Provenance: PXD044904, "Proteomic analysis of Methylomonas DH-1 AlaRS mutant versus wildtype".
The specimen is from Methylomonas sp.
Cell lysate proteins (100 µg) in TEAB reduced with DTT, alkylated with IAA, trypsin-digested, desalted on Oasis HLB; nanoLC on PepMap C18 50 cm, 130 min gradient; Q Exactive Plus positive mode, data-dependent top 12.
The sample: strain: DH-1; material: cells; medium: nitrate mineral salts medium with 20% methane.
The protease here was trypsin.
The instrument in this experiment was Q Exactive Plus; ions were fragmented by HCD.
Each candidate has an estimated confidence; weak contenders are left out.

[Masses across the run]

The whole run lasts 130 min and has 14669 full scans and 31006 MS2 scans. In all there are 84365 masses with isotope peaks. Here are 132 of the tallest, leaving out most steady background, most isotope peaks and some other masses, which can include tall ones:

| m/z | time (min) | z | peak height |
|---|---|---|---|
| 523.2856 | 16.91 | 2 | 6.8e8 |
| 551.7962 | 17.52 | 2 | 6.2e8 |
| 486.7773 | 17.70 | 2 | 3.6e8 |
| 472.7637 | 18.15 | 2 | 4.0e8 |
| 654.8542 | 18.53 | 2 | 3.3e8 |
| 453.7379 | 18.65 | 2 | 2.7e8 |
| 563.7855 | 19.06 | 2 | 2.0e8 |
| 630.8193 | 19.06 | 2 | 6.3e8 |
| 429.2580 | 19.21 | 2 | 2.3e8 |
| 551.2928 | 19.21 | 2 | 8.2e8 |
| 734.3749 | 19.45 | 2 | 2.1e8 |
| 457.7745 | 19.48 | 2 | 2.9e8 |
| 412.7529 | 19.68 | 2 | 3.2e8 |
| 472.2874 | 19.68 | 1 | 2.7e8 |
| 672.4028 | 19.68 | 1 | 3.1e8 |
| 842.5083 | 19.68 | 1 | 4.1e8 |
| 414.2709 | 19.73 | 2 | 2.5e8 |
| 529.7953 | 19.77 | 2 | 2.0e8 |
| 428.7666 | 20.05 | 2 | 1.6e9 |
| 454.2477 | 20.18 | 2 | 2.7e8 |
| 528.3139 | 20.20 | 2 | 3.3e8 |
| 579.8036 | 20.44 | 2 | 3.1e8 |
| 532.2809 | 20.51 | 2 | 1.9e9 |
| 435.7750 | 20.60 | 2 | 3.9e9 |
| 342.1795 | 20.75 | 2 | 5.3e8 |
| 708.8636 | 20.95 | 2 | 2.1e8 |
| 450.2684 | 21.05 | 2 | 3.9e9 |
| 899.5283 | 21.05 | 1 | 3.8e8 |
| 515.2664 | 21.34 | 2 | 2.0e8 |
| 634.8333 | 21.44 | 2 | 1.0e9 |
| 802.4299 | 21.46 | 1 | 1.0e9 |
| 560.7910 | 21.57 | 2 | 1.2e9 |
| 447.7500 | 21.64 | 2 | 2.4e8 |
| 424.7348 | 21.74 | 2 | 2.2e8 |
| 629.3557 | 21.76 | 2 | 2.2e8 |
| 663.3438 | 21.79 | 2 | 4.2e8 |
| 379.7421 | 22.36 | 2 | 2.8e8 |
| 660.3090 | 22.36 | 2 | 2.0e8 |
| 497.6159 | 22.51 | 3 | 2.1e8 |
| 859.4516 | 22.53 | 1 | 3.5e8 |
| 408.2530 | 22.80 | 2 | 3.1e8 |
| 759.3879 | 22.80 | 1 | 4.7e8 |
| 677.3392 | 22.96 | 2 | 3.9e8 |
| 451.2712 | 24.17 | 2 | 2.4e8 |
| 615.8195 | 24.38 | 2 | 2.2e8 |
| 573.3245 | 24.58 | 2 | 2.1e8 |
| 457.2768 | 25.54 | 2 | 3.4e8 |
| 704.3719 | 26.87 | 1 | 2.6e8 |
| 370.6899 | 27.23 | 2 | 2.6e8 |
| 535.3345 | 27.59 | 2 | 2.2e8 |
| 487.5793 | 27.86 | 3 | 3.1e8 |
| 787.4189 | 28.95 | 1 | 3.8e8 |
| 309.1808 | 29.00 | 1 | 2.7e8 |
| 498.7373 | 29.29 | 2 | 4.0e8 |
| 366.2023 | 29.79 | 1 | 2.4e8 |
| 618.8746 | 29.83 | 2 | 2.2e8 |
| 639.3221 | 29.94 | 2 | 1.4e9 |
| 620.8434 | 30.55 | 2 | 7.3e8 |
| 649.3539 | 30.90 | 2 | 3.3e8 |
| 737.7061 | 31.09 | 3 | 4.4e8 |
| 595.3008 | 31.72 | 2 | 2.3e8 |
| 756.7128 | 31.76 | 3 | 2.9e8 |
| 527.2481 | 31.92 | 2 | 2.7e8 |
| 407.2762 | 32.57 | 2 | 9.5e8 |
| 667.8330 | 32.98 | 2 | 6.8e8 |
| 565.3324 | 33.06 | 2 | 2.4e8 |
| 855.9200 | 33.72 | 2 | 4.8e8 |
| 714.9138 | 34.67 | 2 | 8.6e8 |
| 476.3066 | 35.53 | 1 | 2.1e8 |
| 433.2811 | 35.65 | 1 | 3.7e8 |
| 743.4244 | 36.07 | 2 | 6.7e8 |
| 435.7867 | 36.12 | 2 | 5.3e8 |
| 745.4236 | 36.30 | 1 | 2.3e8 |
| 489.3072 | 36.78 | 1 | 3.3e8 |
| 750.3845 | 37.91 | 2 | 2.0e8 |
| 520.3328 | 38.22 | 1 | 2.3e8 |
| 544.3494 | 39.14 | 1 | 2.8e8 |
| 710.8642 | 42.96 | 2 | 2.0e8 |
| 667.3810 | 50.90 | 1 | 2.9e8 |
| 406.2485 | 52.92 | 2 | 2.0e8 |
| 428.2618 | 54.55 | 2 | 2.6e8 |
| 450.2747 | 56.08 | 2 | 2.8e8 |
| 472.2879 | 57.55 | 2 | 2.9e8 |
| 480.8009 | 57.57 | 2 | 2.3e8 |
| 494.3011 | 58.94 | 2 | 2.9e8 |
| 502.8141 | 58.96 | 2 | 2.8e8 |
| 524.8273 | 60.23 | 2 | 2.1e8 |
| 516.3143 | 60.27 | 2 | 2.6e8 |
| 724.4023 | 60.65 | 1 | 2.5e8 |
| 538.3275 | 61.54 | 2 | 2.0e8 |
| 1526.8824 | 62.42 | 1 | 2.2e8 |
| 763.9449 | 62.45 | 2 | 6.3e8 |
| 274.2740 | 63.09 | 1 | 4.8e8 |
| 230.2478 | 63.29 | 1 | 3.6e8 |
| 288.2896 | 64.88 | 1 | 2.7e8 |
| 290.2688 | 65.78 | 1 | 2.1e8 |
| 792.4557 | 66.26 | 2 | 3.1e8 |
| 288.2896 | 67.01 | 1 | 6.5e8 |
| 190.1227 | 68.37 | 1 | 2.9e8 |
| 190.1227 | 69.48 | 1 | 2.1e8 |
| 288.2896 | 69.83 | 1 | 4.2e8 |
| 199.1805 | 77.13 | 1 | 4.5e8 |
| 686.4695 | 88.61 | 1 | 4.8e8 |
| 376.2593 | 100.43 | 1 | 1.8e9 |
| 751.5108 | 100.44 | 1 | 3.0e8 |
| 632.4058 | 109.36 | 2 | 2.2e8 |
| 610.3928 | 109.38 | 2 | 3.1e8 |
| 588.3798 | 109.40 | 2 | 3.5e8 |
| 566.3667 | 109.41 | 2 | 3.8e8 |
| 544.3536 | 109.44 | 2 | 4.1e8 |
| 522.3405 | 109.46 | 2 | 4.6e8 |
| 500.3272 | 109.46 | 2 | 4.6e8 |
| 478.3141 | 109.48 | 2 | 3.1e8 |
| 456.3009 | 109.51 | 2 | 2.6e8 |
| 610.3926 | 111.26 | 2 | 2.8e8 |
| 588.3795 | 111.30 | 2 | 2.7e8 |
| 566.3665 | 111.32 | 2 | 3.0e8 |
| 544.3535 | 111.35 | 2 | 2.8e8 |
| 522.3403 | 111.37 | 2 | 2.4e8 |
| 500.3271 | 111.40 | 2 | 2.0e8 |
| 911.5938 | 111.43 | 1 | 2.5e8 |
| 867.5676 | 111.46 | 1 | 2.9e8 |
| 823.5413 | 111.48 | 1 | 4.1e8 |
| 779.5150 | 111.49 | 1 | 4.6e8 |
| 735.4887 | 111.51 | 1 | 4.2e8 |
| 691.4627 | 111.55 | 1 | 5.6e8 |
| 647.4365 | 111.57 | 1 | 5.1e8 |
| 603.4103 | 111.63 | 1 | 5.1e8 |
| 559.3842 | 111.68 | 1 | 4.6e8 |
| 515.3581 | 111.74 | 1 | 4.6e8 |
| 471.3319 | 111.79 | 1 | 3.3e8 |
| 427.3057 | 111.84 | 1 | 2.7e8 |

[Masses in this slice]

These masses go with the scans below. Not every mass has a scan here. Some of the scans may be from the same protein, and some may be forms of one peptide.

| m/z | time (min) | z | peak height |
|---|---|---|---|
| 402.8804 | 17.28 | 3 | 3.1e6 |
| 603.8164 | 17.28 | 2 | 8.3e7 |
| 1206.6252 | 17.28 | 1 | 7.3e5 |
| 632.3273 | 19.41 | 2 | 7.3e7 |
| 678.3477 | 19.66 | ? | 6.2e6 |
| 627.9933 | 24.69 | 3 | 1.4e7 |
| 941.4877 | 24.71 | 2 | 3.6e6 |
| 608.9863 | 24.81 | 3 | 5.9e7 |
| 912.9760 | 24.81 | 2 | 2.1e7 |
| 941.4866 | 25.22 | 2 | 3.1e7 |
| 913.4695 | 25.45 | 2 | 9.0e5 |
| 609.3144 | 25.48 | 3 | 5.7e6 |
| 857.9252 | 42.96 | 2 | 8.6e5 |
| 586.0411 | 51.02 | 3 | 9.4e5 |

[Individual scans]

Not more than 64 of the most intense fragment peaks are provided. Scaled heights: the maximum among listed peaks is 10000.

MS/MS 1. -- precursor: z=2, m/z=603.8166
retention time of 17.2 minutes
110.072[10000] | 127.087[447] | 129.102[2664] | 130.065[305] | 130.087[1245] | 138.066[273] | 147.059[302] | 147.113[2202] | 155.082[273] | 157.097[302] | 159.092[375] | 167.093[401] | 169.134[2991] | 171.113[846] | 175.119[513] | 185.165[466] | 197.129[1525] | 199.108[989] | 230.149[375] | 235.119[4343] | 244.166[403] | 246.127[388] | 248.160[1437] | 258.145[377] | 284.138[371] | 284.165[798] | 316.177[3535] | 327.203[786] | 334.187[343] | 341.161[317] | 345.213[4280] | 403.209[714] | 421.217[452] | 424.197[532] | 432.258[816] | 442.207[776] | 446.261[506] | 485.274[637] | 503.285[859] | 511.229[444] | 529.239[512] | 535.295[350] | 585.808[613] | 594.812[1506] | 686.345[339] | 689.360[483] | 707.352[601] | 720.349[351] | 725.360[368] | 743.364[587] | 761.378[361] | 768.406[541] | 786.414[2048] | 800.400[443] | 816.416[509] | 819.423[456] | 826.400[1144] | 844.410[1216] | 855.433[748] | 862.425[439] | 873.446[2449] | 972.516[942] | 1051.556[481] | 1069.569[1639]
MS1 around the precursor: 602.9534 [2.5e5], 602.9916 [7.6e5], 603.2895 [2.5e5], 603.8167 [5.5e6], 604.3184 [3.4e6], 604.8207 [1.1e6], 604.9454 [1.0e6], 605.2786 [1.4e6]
Interpretation: HPVSPWGTPTK (99%)
Fragment annotation: 147.113 -> y1, 248.160 -> y2, 345.213 -> y3, 446.261 -> y4, 503.285 -> y5, 689.360 -> y6, 786.414 -> y7, 873.446 -> y8, 972.516 -> y9, 1069.569 -> y10, 235.119 -> b2, 334.187 -> b3, 421.217 -> b4, 761.378 -> b7, 862.425 -> b8, 129.102 -> y1-H2O, 130.087 -> y1-NH3, 230.149 -> y2-H2O, 327.203 -> y3-H2O, 485.274 -> y5-H2O, 768.406 -> y7-H2O, 855.433 -> y8-H2O, 1051.556 -> y10-H2O, 316.177 -> b3-H2O, 403.209 -> b4-H2O, 686.345 -> b6-H2O, 743.364 -> b7-H2O, 844.410 -> b8-H2O, 594.812 -> p-H2O++, 169.134 -> internal PV-CO, 171.113 -> internal TP-CO, 197.129 -> internal PV, 199.108 -> internal TP, 284.138 -> internal PW, 341.161 -> internal PWG, 442.207 -> internal PWGT, 110.072 -> imm. H, 159.092 -> imm. W

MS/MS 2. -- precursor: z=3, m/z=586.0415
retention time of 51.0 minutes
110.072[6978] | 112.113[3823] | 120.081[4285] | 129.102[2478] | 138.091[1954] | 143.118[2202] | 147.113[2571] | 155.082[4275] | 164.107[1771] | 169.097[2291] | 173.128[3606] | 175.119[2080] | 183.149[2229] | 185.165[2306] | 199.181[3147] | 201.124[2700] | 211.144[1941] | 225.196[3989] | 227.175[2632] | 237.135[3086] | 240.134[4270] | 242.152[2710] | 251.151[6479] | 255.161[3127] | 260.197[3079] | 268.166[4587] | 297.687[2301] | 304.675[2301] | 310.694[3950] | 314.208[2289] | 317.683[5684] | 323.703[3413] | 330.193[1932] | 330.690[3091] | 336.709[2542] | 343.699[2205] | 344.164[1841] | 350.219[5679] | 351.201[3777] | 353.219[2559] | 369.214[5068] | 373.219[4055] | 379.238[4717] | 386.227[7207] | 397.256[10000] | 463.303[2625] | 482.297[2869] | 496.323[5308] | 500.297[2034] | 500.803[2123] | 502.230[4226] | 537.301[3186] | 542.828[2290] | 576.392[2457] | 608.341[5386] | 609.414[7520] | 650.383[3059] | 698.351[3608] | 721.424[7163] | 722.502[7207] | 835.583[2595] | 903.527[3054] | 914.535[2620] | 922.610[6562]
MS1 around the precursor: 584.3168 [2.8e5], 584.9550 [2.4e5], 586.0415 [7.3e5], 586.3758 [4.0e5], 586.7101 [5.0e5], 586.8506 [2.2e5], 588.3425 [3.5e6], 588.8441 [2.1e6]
Interpretation: IPGITPAAISLLLVHLK (99%)
Fragment annotation: 147.113 -> y1, 260.197 -> y2, 397.256 -> y3, 496.323 -> y4, 609.414 -> y5, 835.583 -> y7, 922.610 -> y8, 211.144 -> b2, 268.166 -> b3, 482.297 -> b5, 650.383 -> b7, 721.424 -> b8, 129.102 -> y1-H2O, 903.527 -> b10-H2O, 183.149 -> a2, 240.134 -> internal PAA, 314.208 -> internal ISL, 350.219 -> internal LVH, 353.219 -> internal PAAI, 369.214 -> internal PGIT, 463.303 -> internal LLVH, 537.301 -> internal PGITPA, 110.072 -> imm. H

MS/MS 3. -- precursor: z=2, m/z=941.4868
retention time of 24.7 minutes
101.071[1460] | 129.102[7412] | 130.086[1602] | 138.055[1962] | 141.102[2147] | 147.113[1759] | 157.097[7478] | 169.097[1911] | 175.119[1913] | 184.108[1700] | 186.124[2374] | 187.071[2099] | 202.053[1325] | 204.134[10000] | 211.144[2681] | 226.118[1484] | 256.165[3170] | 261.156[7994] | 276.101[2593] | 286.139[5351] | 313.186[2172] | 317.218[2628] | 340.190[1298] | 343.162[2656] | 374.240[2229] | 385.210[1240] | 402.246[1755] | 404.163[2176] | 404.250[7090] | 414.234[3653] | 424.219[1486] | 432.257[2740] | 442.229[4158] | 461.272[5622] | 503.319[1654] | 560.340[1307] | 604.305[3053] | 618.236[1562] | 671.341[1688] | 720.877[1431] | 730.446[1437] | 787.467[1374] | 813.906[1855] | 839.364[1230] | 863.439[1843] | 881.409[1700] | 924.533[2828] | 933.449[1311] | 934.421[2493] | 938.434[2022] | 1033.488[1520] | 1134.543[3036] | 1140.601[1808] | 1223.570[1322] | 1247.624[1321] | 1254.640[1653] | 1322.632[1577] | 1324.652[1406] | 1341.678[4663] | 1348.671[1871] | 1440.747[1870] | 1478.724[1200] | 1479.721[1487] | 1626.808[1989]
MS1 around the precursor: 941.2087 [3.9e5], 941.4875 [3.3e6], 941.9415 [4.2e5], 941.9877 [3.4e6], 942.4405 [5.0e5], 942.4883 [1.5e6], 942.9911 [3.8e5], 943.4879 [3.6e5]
Interpretation: GVVGEVSNSEH[Carbamidomethyl]NLVSLGK (50%); else other (50%)
Fragment annotation: 147.113 -> y1, 204.134 -> y2, 317.218 -> y3, 404.250 -> y4, 503.319 -> y5, 730.446 -> y7, 924.533 -> y8, 1140.601 -> y10, 1254.640 -> y11, 1341.678 -> y12, 671.341 -> y12++, 1440.747 -> y13, 720.877 -> y13++, 1626.808 -> y15, 813.906 -> y15++, 863.439 -> y16++, 157.097 -> b2, 256.165 -> b3, 313.186 -> b4, 442.229 -> b5, 1478.724 -> b14, 130.086 -> y1-NH3, 186.124 -> y2-H2O, 1324.652 -> y12-NH3, 424.219 -> b5-H2O, 129.102 -> a2, 414.234 -> a5, 187.071 -> internal GE, 286.139 -> internal VGE, 385.210 -> internal VVGE, 1479.721 -> b14 isotope

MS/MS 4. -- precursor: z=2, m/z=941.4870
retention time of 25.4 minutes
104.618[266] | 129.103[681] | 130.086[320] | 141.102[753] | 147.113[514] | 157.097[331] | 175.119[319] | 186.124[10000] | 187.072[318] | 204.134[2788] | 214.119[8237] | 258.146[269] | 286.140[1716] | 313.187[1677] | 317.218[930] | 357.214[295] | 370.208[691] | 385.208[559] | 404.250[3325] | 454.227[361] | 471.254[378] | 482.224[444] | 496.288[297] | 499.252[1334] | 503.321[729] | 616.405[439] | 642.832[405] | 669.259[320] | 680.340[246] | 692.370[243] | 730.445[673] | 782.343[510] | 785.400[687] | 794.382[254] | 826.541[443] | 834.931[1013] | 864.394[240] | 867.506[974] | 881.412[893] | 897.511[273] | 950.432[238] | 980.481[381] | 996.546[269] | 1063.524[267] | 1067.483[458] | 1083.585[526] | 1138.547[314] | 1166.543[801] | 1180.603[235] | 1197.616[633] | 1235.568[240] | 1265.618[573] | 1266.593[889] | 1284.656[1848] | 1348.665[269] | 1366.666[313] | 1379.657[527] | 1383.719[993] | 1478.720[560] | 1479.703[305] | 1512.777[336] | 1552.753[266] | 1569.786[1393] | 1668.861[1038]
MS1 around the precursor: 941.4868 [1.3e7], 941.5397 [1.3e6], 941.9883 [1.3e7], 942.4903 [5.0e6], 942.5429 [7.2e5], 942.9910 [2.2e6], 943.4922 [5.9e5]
Interpretation: [Carbamidomethyl]-GVVGEVSNSEHNLVSLGK (70%); else other (30%)
Fragment annotation: 147.113 -> y1, 204.134 -> y2, 317.218 -> y3, 404.250 -> y4, 503.321 -> y5, 616.405 -> y6, 730.445 -> y7, 867.506 -> y8, 996.546 -> y9, 1083.585 -> y10, 1197.616 -> y11, 1284.656 -> y12, 642.832 -> y12++, 1383.719 -> y13, 692.370 -> y13++, 1512.777 -> y14, 1569.786 -> y15, 785.400 -> y15++, 1668.861 -> y16, 834.931 -> y16++, 214.119 -> b2, 313.187 -> b3, 370.208 -> b4, 499.252 -> b5, 1379.657 -> b13, 1478.720 -> b14, 129.103 -> y1-H2O, 130.086 -> y1-NH3, 1180.603 -> y11-NH3, 1552.753 -> y15-NH3, 186.124 -> a2, 471.254 -> a5, 157.097 -> internal VG, 187.072 -> internal GE, 258.146 -> internal SLG, 286.140 -> internal VGE, 357.214 -> internal VSLG, 385.208 -> internal VVGE

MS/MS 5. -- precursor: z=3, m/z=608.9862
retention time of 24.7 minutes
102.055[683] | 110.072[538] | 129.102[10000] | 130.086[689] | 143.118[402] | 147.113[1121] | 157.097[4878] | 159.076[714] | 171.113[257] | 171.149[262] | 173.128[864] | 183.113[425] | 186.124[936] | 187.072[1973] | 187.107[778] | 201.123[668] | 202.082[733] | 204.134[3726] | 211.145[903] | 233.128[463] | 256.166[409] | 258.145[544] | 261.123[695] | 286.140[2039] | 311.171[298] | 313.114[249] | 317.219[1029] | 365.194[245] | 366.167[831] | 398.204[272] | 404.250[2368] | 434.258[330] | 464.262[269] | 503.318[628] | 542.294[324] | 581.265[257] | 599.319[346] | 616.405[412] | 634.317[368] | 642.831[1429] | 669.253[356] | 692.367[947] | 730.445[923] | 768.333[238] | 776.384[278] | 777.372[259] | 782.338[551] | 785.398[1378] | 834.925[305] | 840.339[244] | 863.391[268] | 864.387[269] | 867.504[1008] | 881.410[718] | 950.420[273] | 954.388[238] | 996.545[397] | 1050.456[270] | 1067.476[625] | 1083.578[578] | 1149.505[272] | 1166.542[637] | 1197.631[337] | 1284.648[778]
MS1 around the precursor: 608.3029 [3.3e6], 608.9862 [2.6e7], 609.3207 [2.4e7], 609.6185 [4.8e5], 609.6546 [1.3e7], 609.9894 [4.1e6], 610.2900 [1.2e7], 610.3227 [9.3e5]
Interpretation: GVVGEVSNSEHNLVSLGK (99%)
Fragment annotation: 147.113 -> y1, 204.134 -> y2, 317.219 -> y3, 404.250 -> y4, 503.318 -> y5, 616.405 -> y6, 730.445 -> y7, 867.504 -> y8, 434.258 -> y8++, 996.545 -> y9, 1083.578 -> y10, 542.294 -> y10++, 1197.631 -> y11, 599.319 -> y11++, 1284.648 -> y12, 642.831 -> y12++, 692.367 -> y13++, 785.398 -> y15++, 834.925 -> y16++, 157.097 -> b2, 256.166 -> b3, 130.086 -> y1-NH3, 186.124 -> y2-H2O, 187.107 -> y2-NH3, 634.317 -> y12-NH3++, 776.384 -> y15-H2O++, 129.102 -> a2, 143.118 -> internal LG-CO, 159.076 -> internal GE-CO, 171.113 -> internal LG, 173.128 -> internal SL-CO, 183.113 -> internal SL-H2O, 187.072 -> internal GE, 201.123 -> internal SL, 202.082 -> internal SN, 258.145 -> internal SLG, 286.140 -> internal VGE, 365.194 -> internal HNL, 464.262 -> internal HNLV, 102.055 -> imm. E, 110.072 -> imm. H

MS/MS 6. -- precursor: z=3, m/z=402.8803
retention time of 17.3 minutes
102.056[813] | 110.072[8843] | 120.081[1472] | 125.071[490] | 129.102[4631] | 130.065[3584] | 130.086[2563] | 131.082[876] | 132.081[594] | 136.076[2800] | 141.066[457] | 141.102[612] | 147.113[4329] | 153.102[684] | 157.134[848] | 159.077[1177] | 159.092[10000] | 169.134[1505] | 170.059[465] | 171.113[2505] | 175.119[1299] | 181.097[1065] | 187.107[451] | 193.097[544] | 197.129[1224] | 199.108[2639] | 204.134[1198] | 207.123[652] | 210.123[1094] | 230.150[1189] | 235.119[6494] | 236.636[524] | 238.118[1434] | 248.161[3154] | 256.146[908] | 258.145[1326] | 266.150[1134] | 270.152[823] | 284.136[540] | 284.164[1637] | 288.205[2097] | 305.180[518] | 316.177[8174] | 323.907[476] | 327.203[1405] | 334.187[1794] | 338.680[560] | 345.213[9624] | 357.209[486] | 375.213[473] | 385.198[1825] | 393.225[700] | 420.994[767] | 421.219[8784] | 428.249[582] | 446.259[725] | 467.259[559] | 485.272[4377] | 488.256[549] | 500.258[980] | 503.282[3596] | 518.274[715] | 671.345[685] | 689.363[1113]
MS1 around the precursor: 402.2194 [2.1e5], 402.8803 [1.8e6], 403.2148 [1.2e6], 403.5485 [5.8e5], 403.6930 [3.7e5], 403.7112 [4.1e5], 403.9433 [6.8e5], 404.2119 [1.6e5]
The same neutral mass as scan 1, in a different charge state and at about the same time. Recurring here: that scan's b3, b4, y1, y2, y3, y4, y5 and y6.
Interpretation: HPVSPWGTPTK (99%)
Fragment annotation: 147.113 -> y1, 248.161 -> y2, 345.213 -> y3, 446.259 -> y4, 503.282 -> y5, 689.363 -> y6, 235.119 -> b2, 334.187 -> b3, 421.219 -> b4, 518.274 -> b5, 129.102 -> y1-H2O, 130.086 -> y1-NH3, 230.150 -> y2-H2O, 327.203 -> y3-H2O, 428.249 -> y4-H2O, 485.272 -> y5-H2O, 671.345 -> y6-H2O, 385.198 -> y7-NH3++, 316.177 -> b3-H2O, 500.258 -> b5-H2O, 207.123 -> a2, 393.225 -> a4, 131.082 -> internal GT-CO, 141.066 -> internal GT-H2O, 159.077 -> internal GT, 169.134 -> internal PV-CO, 171.113 -> internal TP-CO, 181.097 -> internal TP-H2O, 187.107 -> internal VS, 197.129 -> internal PV, 199.108 -> internal TP, 110.072 -> imm. H, 159.092 -> imm. W

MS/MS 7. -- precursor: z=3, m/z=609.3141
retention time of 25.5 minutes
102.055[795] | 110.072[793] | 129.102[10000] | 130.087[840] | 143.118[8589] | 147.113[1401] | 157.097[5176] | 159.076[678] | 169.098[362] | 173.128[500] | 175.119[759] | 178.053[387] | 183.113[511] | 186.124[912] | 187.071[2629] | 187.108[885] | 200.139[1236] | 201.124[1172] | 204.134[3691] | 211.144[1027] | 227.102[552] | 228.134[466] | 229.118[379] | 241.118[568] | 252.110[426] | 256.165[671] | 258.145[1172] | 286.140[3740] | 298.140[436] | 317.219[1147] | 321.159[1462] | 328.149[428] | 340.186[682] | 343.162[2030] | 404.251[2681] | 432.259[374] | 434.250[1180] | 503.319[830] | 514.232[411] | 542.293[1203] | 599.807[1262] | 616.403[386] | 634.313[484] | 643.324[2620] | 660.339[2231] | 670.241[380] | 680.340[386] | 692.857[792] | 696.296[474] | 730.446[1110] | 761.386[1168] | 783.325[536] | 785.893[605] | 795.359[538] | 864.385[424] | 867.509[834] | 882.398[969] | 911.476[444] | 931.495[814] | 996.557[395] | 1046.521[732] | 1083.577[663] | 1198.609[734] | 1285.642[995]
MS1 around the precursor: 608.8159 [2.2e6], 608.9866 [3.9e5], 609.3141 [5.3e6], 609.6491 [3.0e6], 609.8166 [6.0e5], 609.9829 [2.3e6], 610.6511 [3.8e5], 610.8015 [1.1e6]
Compared with scan 5, this peptide measures about 0.98 Da heavier. The peaks in common include that scan's y4, y5, y6, y7, y8, y9, y10 and y10++. Shifted by that mass, divided by the ion's charge: that scan's y11 to 1198.609, y11++ to 599.807, y12 to 1285.642, y12++ to 643.324, y13++ to 692.857.
Interpretation: GVVGEVSN[Deamidated]SEHNLVSLGK (99%)
Fragment annotation: 147.113 -> y1, 204.134 -> y2, 317.219 -> y3, 404.251 -> y4, 503.319 -> y5, 616.403 -> y6, 730.446 -> y7, 867.509 -> y8, 996.557 -> y9, 1083.577 -> y10, 542.293 -> y10++, 1198.609 -> y11, 599.807 -> y11++, 1285.642 -> y12, 643.324 -> y12++, 692.857 -> y13++, 785.893 -> y15++, 157.097 -> b2, 256.165 -> b3, 130.087 -> y1-NH3, 186.124 -> y2-H2O, 187.108 -> y2-NH3, 634.313 -> y12-H2O++, 129.102 -> a2, 159.076 -> internal GE-CO, 173.128 -> internal SL-CO, 183.113 -> internal SL-H2O, 187.071 -> internal GE, 200.139 -> internal NL-CO, 201.124 -> internal SL, 228.134 -> internal NL, 229.118 -> internal EV, 252.110 -> internal HN, 258.145 -> internal SLG, 286.140 -> internal VGE, 102.055 -> imm. E, 110.072 -> imm. H

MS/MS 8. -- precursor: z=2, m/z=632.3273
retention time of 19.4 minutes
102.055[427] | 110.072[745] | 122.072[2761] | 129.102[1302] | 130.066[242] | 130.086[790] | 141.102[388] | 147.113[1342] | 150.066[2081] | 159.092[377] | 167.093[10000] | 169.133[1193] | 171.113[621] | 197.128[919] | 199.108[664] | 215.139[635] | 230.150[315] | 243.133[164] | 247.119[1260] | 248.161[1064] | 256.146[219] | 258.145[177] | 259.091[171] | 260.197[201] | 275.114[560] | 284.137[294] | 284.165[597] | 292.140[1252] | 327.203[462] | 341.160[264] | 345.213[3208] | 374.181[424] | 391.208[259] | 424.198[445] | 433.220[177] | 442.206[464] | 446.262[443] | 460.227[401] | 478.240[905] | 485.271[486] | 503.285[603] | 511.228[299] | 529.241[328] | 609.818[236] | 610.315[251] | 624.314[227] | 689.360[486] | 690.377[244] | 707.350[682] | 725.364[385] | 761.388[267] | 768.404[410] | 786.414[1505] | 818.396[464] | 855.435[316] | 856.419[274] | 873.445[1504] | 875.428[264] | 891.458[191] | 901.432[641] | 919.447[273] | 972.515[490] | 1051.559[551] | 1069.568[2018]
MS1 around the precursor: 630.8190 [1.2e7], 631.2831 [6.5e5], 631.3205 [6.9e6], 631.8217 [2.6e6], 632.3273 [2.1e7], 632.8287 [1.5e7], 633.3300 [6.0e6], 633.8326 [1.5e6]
Compared with scan 6, the neutral mass is about 57.02 Da heavier. Recurring here: scan 6's y1, y2, y3, y4, y5 and y6. Shifted by that mass: that scan's b2 to 292.140, b3 to 391.208, b4 to 478.240.
Interpretation: [Carbamidomethyl]-HPVSPWGTPTK (60%); else H[Carbamidomethyl]PVSPWGTPTK (30%)
Localization is not certain.
Fragment annotation for the leading candidate: 147.113 -> y1, 248.161 -> y2, 345.213 -> y3, 446.262 -> y4, 503.285 -> y5, 689.360 -> y6, 786.414 -> y7, 873.445 -> y8, 972.515 -> y9, 1069.568 -> y10, 292.140 -> b2, 391.208 -> b3, 478.240 -> b4, 818.396 -> b7, 919.447 -> b8, 460.227 -> b8++, 129.102 -> y1-H2O, 130.086 -> y1-NH3, 230.150 -> y2-H2O, 327.203 -> y3-H2O, 485.271 -> y5-H2O, 768.404 -> y7-H2O, 855.435 -> y8-H2O, 856.419 -> y8-NH3, 1051.559 -> y10-H2O, 901.432 -> b8-H2O, 167.093 -> a1, 169.133 -> internal PV-CO, 171.113 -> internal TP-CO, 197.128 -> internal PV, 199.108 -> internal TP, 256.146 -> internal PW-CO, 284.137 -> internal PW, 341.160 -> internal PWG, 442.206 -> internal PWGT, 624.314 -> internal PVSPWG, 110.072 -> imm. H, 159.092 -> imm. W

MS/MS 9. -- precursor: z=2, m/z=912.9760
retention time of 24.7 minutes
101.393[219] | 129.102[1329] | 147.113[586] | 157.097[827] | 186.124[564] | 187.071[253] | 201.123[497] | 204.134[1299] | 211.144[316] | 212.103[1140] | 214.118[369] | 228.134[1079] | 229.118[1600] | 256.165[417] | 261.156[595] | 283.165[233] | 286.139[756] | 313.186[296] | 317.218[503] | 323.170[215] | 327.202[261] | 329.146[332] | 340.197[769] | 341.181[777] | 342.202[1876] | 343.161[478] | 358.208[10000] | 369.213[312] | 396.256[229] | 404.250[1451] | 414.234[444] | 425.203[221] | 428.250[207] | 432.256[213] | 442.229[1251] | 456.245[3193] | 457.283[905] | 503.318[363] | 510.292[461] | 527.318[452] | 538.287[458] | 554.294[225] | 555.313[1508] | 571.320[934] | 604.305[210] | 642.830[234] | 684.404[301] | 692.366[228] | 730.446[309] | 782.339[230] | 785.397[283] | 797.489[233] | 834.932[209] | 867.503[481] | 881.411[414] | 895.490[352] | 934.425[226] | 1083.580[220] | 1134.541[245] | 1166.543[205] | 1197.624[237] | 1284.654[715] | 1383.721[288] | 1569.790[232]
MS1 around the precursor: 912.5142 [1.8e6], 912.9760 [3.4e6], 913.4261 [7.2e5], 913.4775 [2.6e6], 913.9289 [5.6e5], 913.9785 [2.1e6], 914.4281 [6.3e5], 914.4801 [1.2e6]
Same neutral mass as scan 5, in a different charge state and at about the same time. Recurring here: that scan's y8, y10, y11, y12, y12++, y13++, y15++ and y16++.
Interpretation: GVVGEVSNSEHNLVSLGK (99%)
Fragment annotation: 147.113 -> y1, 204.134 -> y2, 317.218 -> y3, 404.250 -> y4, 503.318 -> y5, 730.446 -> y7, 867.503 -> y8, 1083.580 -> y10, 1197.624 -> y11, 1284.654 -> y12, 642.830 -> y12++, 1383.721 -> y13, 692.366 -> y13++, 1569.790 -> y15, 785.397 -> y15++, 834.932 -> y16++, 157.097 -> b2, 256.165 -> b3, 313.186 -> b4, 442.229 -> b5, 186.124 -> y2-H2O, 129.102 -> a2, 414.234 -> a5, 286.139 -> internal VGE, 327.202 -> internal NLV

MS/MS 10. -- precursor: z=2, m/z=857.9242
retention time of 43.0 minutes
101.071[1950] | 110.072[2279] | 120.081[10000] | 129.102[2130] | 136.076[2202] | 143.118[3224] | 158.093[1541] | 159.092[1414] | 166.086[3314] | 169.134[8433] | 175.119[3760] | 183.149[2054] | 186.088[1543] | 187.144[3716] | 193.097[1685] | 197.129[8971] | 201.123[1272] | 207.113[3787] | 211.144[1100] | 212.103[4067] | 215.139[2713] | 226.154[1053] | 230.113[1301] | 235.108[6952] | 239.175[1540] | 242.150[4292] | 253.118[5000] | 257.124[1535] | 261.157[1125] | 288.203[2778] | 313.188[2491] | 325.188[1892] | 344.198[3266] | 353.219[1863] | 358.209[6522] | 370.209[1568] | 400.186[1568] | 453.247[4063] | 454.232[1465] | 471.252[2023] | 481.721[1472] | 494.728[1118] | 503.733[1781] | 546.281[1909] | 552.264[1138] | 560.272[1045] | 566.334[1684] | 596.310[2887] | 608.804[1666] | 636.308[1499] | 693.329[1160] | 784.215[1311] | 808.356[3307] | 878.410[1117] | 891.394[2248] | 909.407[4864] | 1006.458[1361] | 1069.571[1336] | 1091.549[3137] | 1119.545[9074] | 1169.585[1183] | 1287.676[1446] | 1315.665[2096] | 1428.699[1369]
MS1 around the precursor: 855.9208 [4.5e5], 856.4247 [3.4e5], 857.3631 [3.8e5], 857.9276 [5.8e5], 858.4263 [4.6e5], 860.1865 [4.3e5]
Interpretation: LQEQHGDTPLPVFSF (99%)
Fragment annotation: 166.086 -> y1, 253.118 -> y2, 400.186 -> y3, 596.310 -> y5, 242.150 -> b2, 636.308 -> b5, 693.329 -> b6, 808.356 -> b7, 909.407 -> b8, 1006.458 -> b9, 503.733 -> b9++, 1119.545 -> b10, 560.272 -> b10++, 608.804 -> b11++, 1315.665 -> b12, 235.108 -> y2-H2O, 891.394 -> b8-H2O, 494.728 -> b9-H2O++, 1091.549 -> a10, 1287.676 -> a12, 344.198 -> internal PVF, 101.071 -> imm. Q, 110.072 -> imm. H, 120.081 -> imm. F

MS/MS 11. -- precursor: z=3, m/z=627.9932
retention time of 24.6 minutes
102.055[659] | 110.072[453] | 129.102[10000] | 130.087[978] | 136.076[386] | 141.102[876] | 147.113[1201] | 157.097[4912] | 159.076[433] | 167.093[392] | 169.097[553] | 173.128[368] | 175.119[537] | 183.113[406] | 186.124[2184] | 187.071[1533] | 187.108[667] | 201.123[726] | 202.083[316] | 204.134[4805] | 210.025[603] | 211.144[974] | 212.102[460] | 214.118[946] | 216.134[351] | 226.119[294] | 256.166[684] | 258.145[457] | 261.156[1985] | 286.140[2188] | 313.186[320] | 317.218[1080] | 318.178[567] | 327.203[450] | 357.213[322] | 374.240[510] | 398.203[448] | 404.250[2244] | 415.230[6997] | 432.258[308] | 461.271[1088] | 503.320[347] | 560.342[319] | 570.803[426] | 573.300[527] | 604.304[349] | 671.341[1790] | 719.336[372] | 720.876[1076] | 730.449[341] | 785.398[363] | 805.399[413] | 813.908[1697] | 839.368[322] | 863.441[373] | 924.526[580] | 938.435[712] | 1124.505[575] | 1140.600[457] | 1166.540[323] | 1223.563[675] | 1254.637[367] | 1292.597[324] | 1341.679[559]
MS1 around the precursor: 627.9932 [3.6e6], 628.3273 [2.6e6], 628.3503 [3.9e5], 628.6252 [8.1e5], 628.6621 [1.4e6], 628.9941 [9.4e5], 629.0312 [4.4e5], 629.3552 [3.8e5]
Against scan 9, the neutral mass is about 57.02 Da heavier. The peaks in common include scan 9's b3, b4, y1, y2, y3, y4, y5 and y7. Shifted by that mass, divided by the ion's charge: scan 9's y8 to 924.526, y10 to 1140.600, y11 to 1254.637, y12 to 1341.679, y12++ to 671.341.
Interpretation: GVVGEVSNSEH[Carbamidomethyl]NLVSLGK (90%)
Fragment annotation: 147.113 -> y1, 204.134 -> y2, 317.218 -> y3, 404.250 -> y4, 503.320 -> y5, 730.449 -> y7, 924.526 -> y8, 1140.600 -> y10, 570.803 -> y10++, 1254.637 -> y11, 1341.679 -> y12, 671.341 -> y12++, 720.876 -> y13++, 785.398 -> y14++, 813.908 -> y15++, 863.441 -> y16++, 157.097 -> b2, 256.166 -> b3, 313.186 -> b4, 130.087 -> y1-NH3, 186.124 -> y2-H2O, 187.108 -> y2-NH3, 357.213 -> y7-NH3++, 805.399 -> y15-NH3++, 129.102 -> a2, 159.076 -> internal GE-CO, 173.128 -> internal SL-CO, 183.113 -> internal SL-H2O, 187.071 -> internal GE, 201.123 -> internal SL, 202.083 -> internal SN, 258.145 -> internal SLG, 286.140 -> internal VGE, 327.203 -> internal NLV, 102.055 -> imm. E, 110.072 -> imm. H

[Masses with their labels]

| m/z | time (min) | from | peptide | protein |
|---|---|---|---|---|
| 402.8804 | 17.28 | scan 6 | HPVSPWGTPTK | rplB |
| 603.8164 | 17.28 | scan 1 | HPVSPWGTPTK | rplB |
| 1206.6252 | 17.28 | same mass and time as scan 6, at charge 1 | HPVSPWGTPTK | rplB |
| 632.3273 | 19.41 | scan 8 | [Carbamidomethyl]-HPVSPWGTPTK (site uncertain) | rplB |
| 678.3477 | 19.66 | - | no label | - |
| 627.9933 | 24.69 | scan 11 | GVVGEVSNSEH[Carbamidomethyl]NLVSLGK | rplB |
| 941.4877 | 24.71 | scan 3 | GVVGEVSNSEH[Carbamidomethyl]NLVSLGK (uncertain) | rplB, if the peptide is right |
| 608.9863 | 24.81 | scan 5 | GVVGEVSNSEHNLVSLGK | rplB |
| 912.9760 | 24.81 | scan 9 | GVVGEVSNSEHNLVSLGK | rplB |
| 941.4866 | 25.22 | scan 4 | [Carbamidomethyl]-GVVGEVSNSEHNLVSLGK (uncertain) | rplB, if the peptide is right |
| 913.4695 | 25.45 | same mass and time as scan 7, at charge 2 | GVVGEVSN[Deamidated]SEHNLVSLGK | rplB |
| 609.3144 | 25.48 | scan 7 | GVVGEVSN[Deamidated]SEHNLVSLGK | rplB |
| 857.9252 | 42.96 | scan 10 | LQEQHGDTPLPVFSF | gidA |
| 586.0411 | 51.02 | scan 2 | IPGITPAAISLLLVHLK | gidA |

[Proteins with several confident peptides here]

- Scans 1, 5, 6, 7, 8, 9 and 11: 2 peptides of Large ribosomal subunit protein uL2 (rplB, A0A291INL5, Methylomonas koyamae). These scans cover residues 190-207 and 244-254 of its 275 residues. Scans 3 and 4 may belong here too.
- Scans 2 and 10: 2 peptides of tRNA uridine 5-carboxymethylaminomethyl modification enzyme MnmG (gidA, A0A177LX34, Methylomonas methanica). These scans cover residues 215-229 and 602-618 of its 622 residues.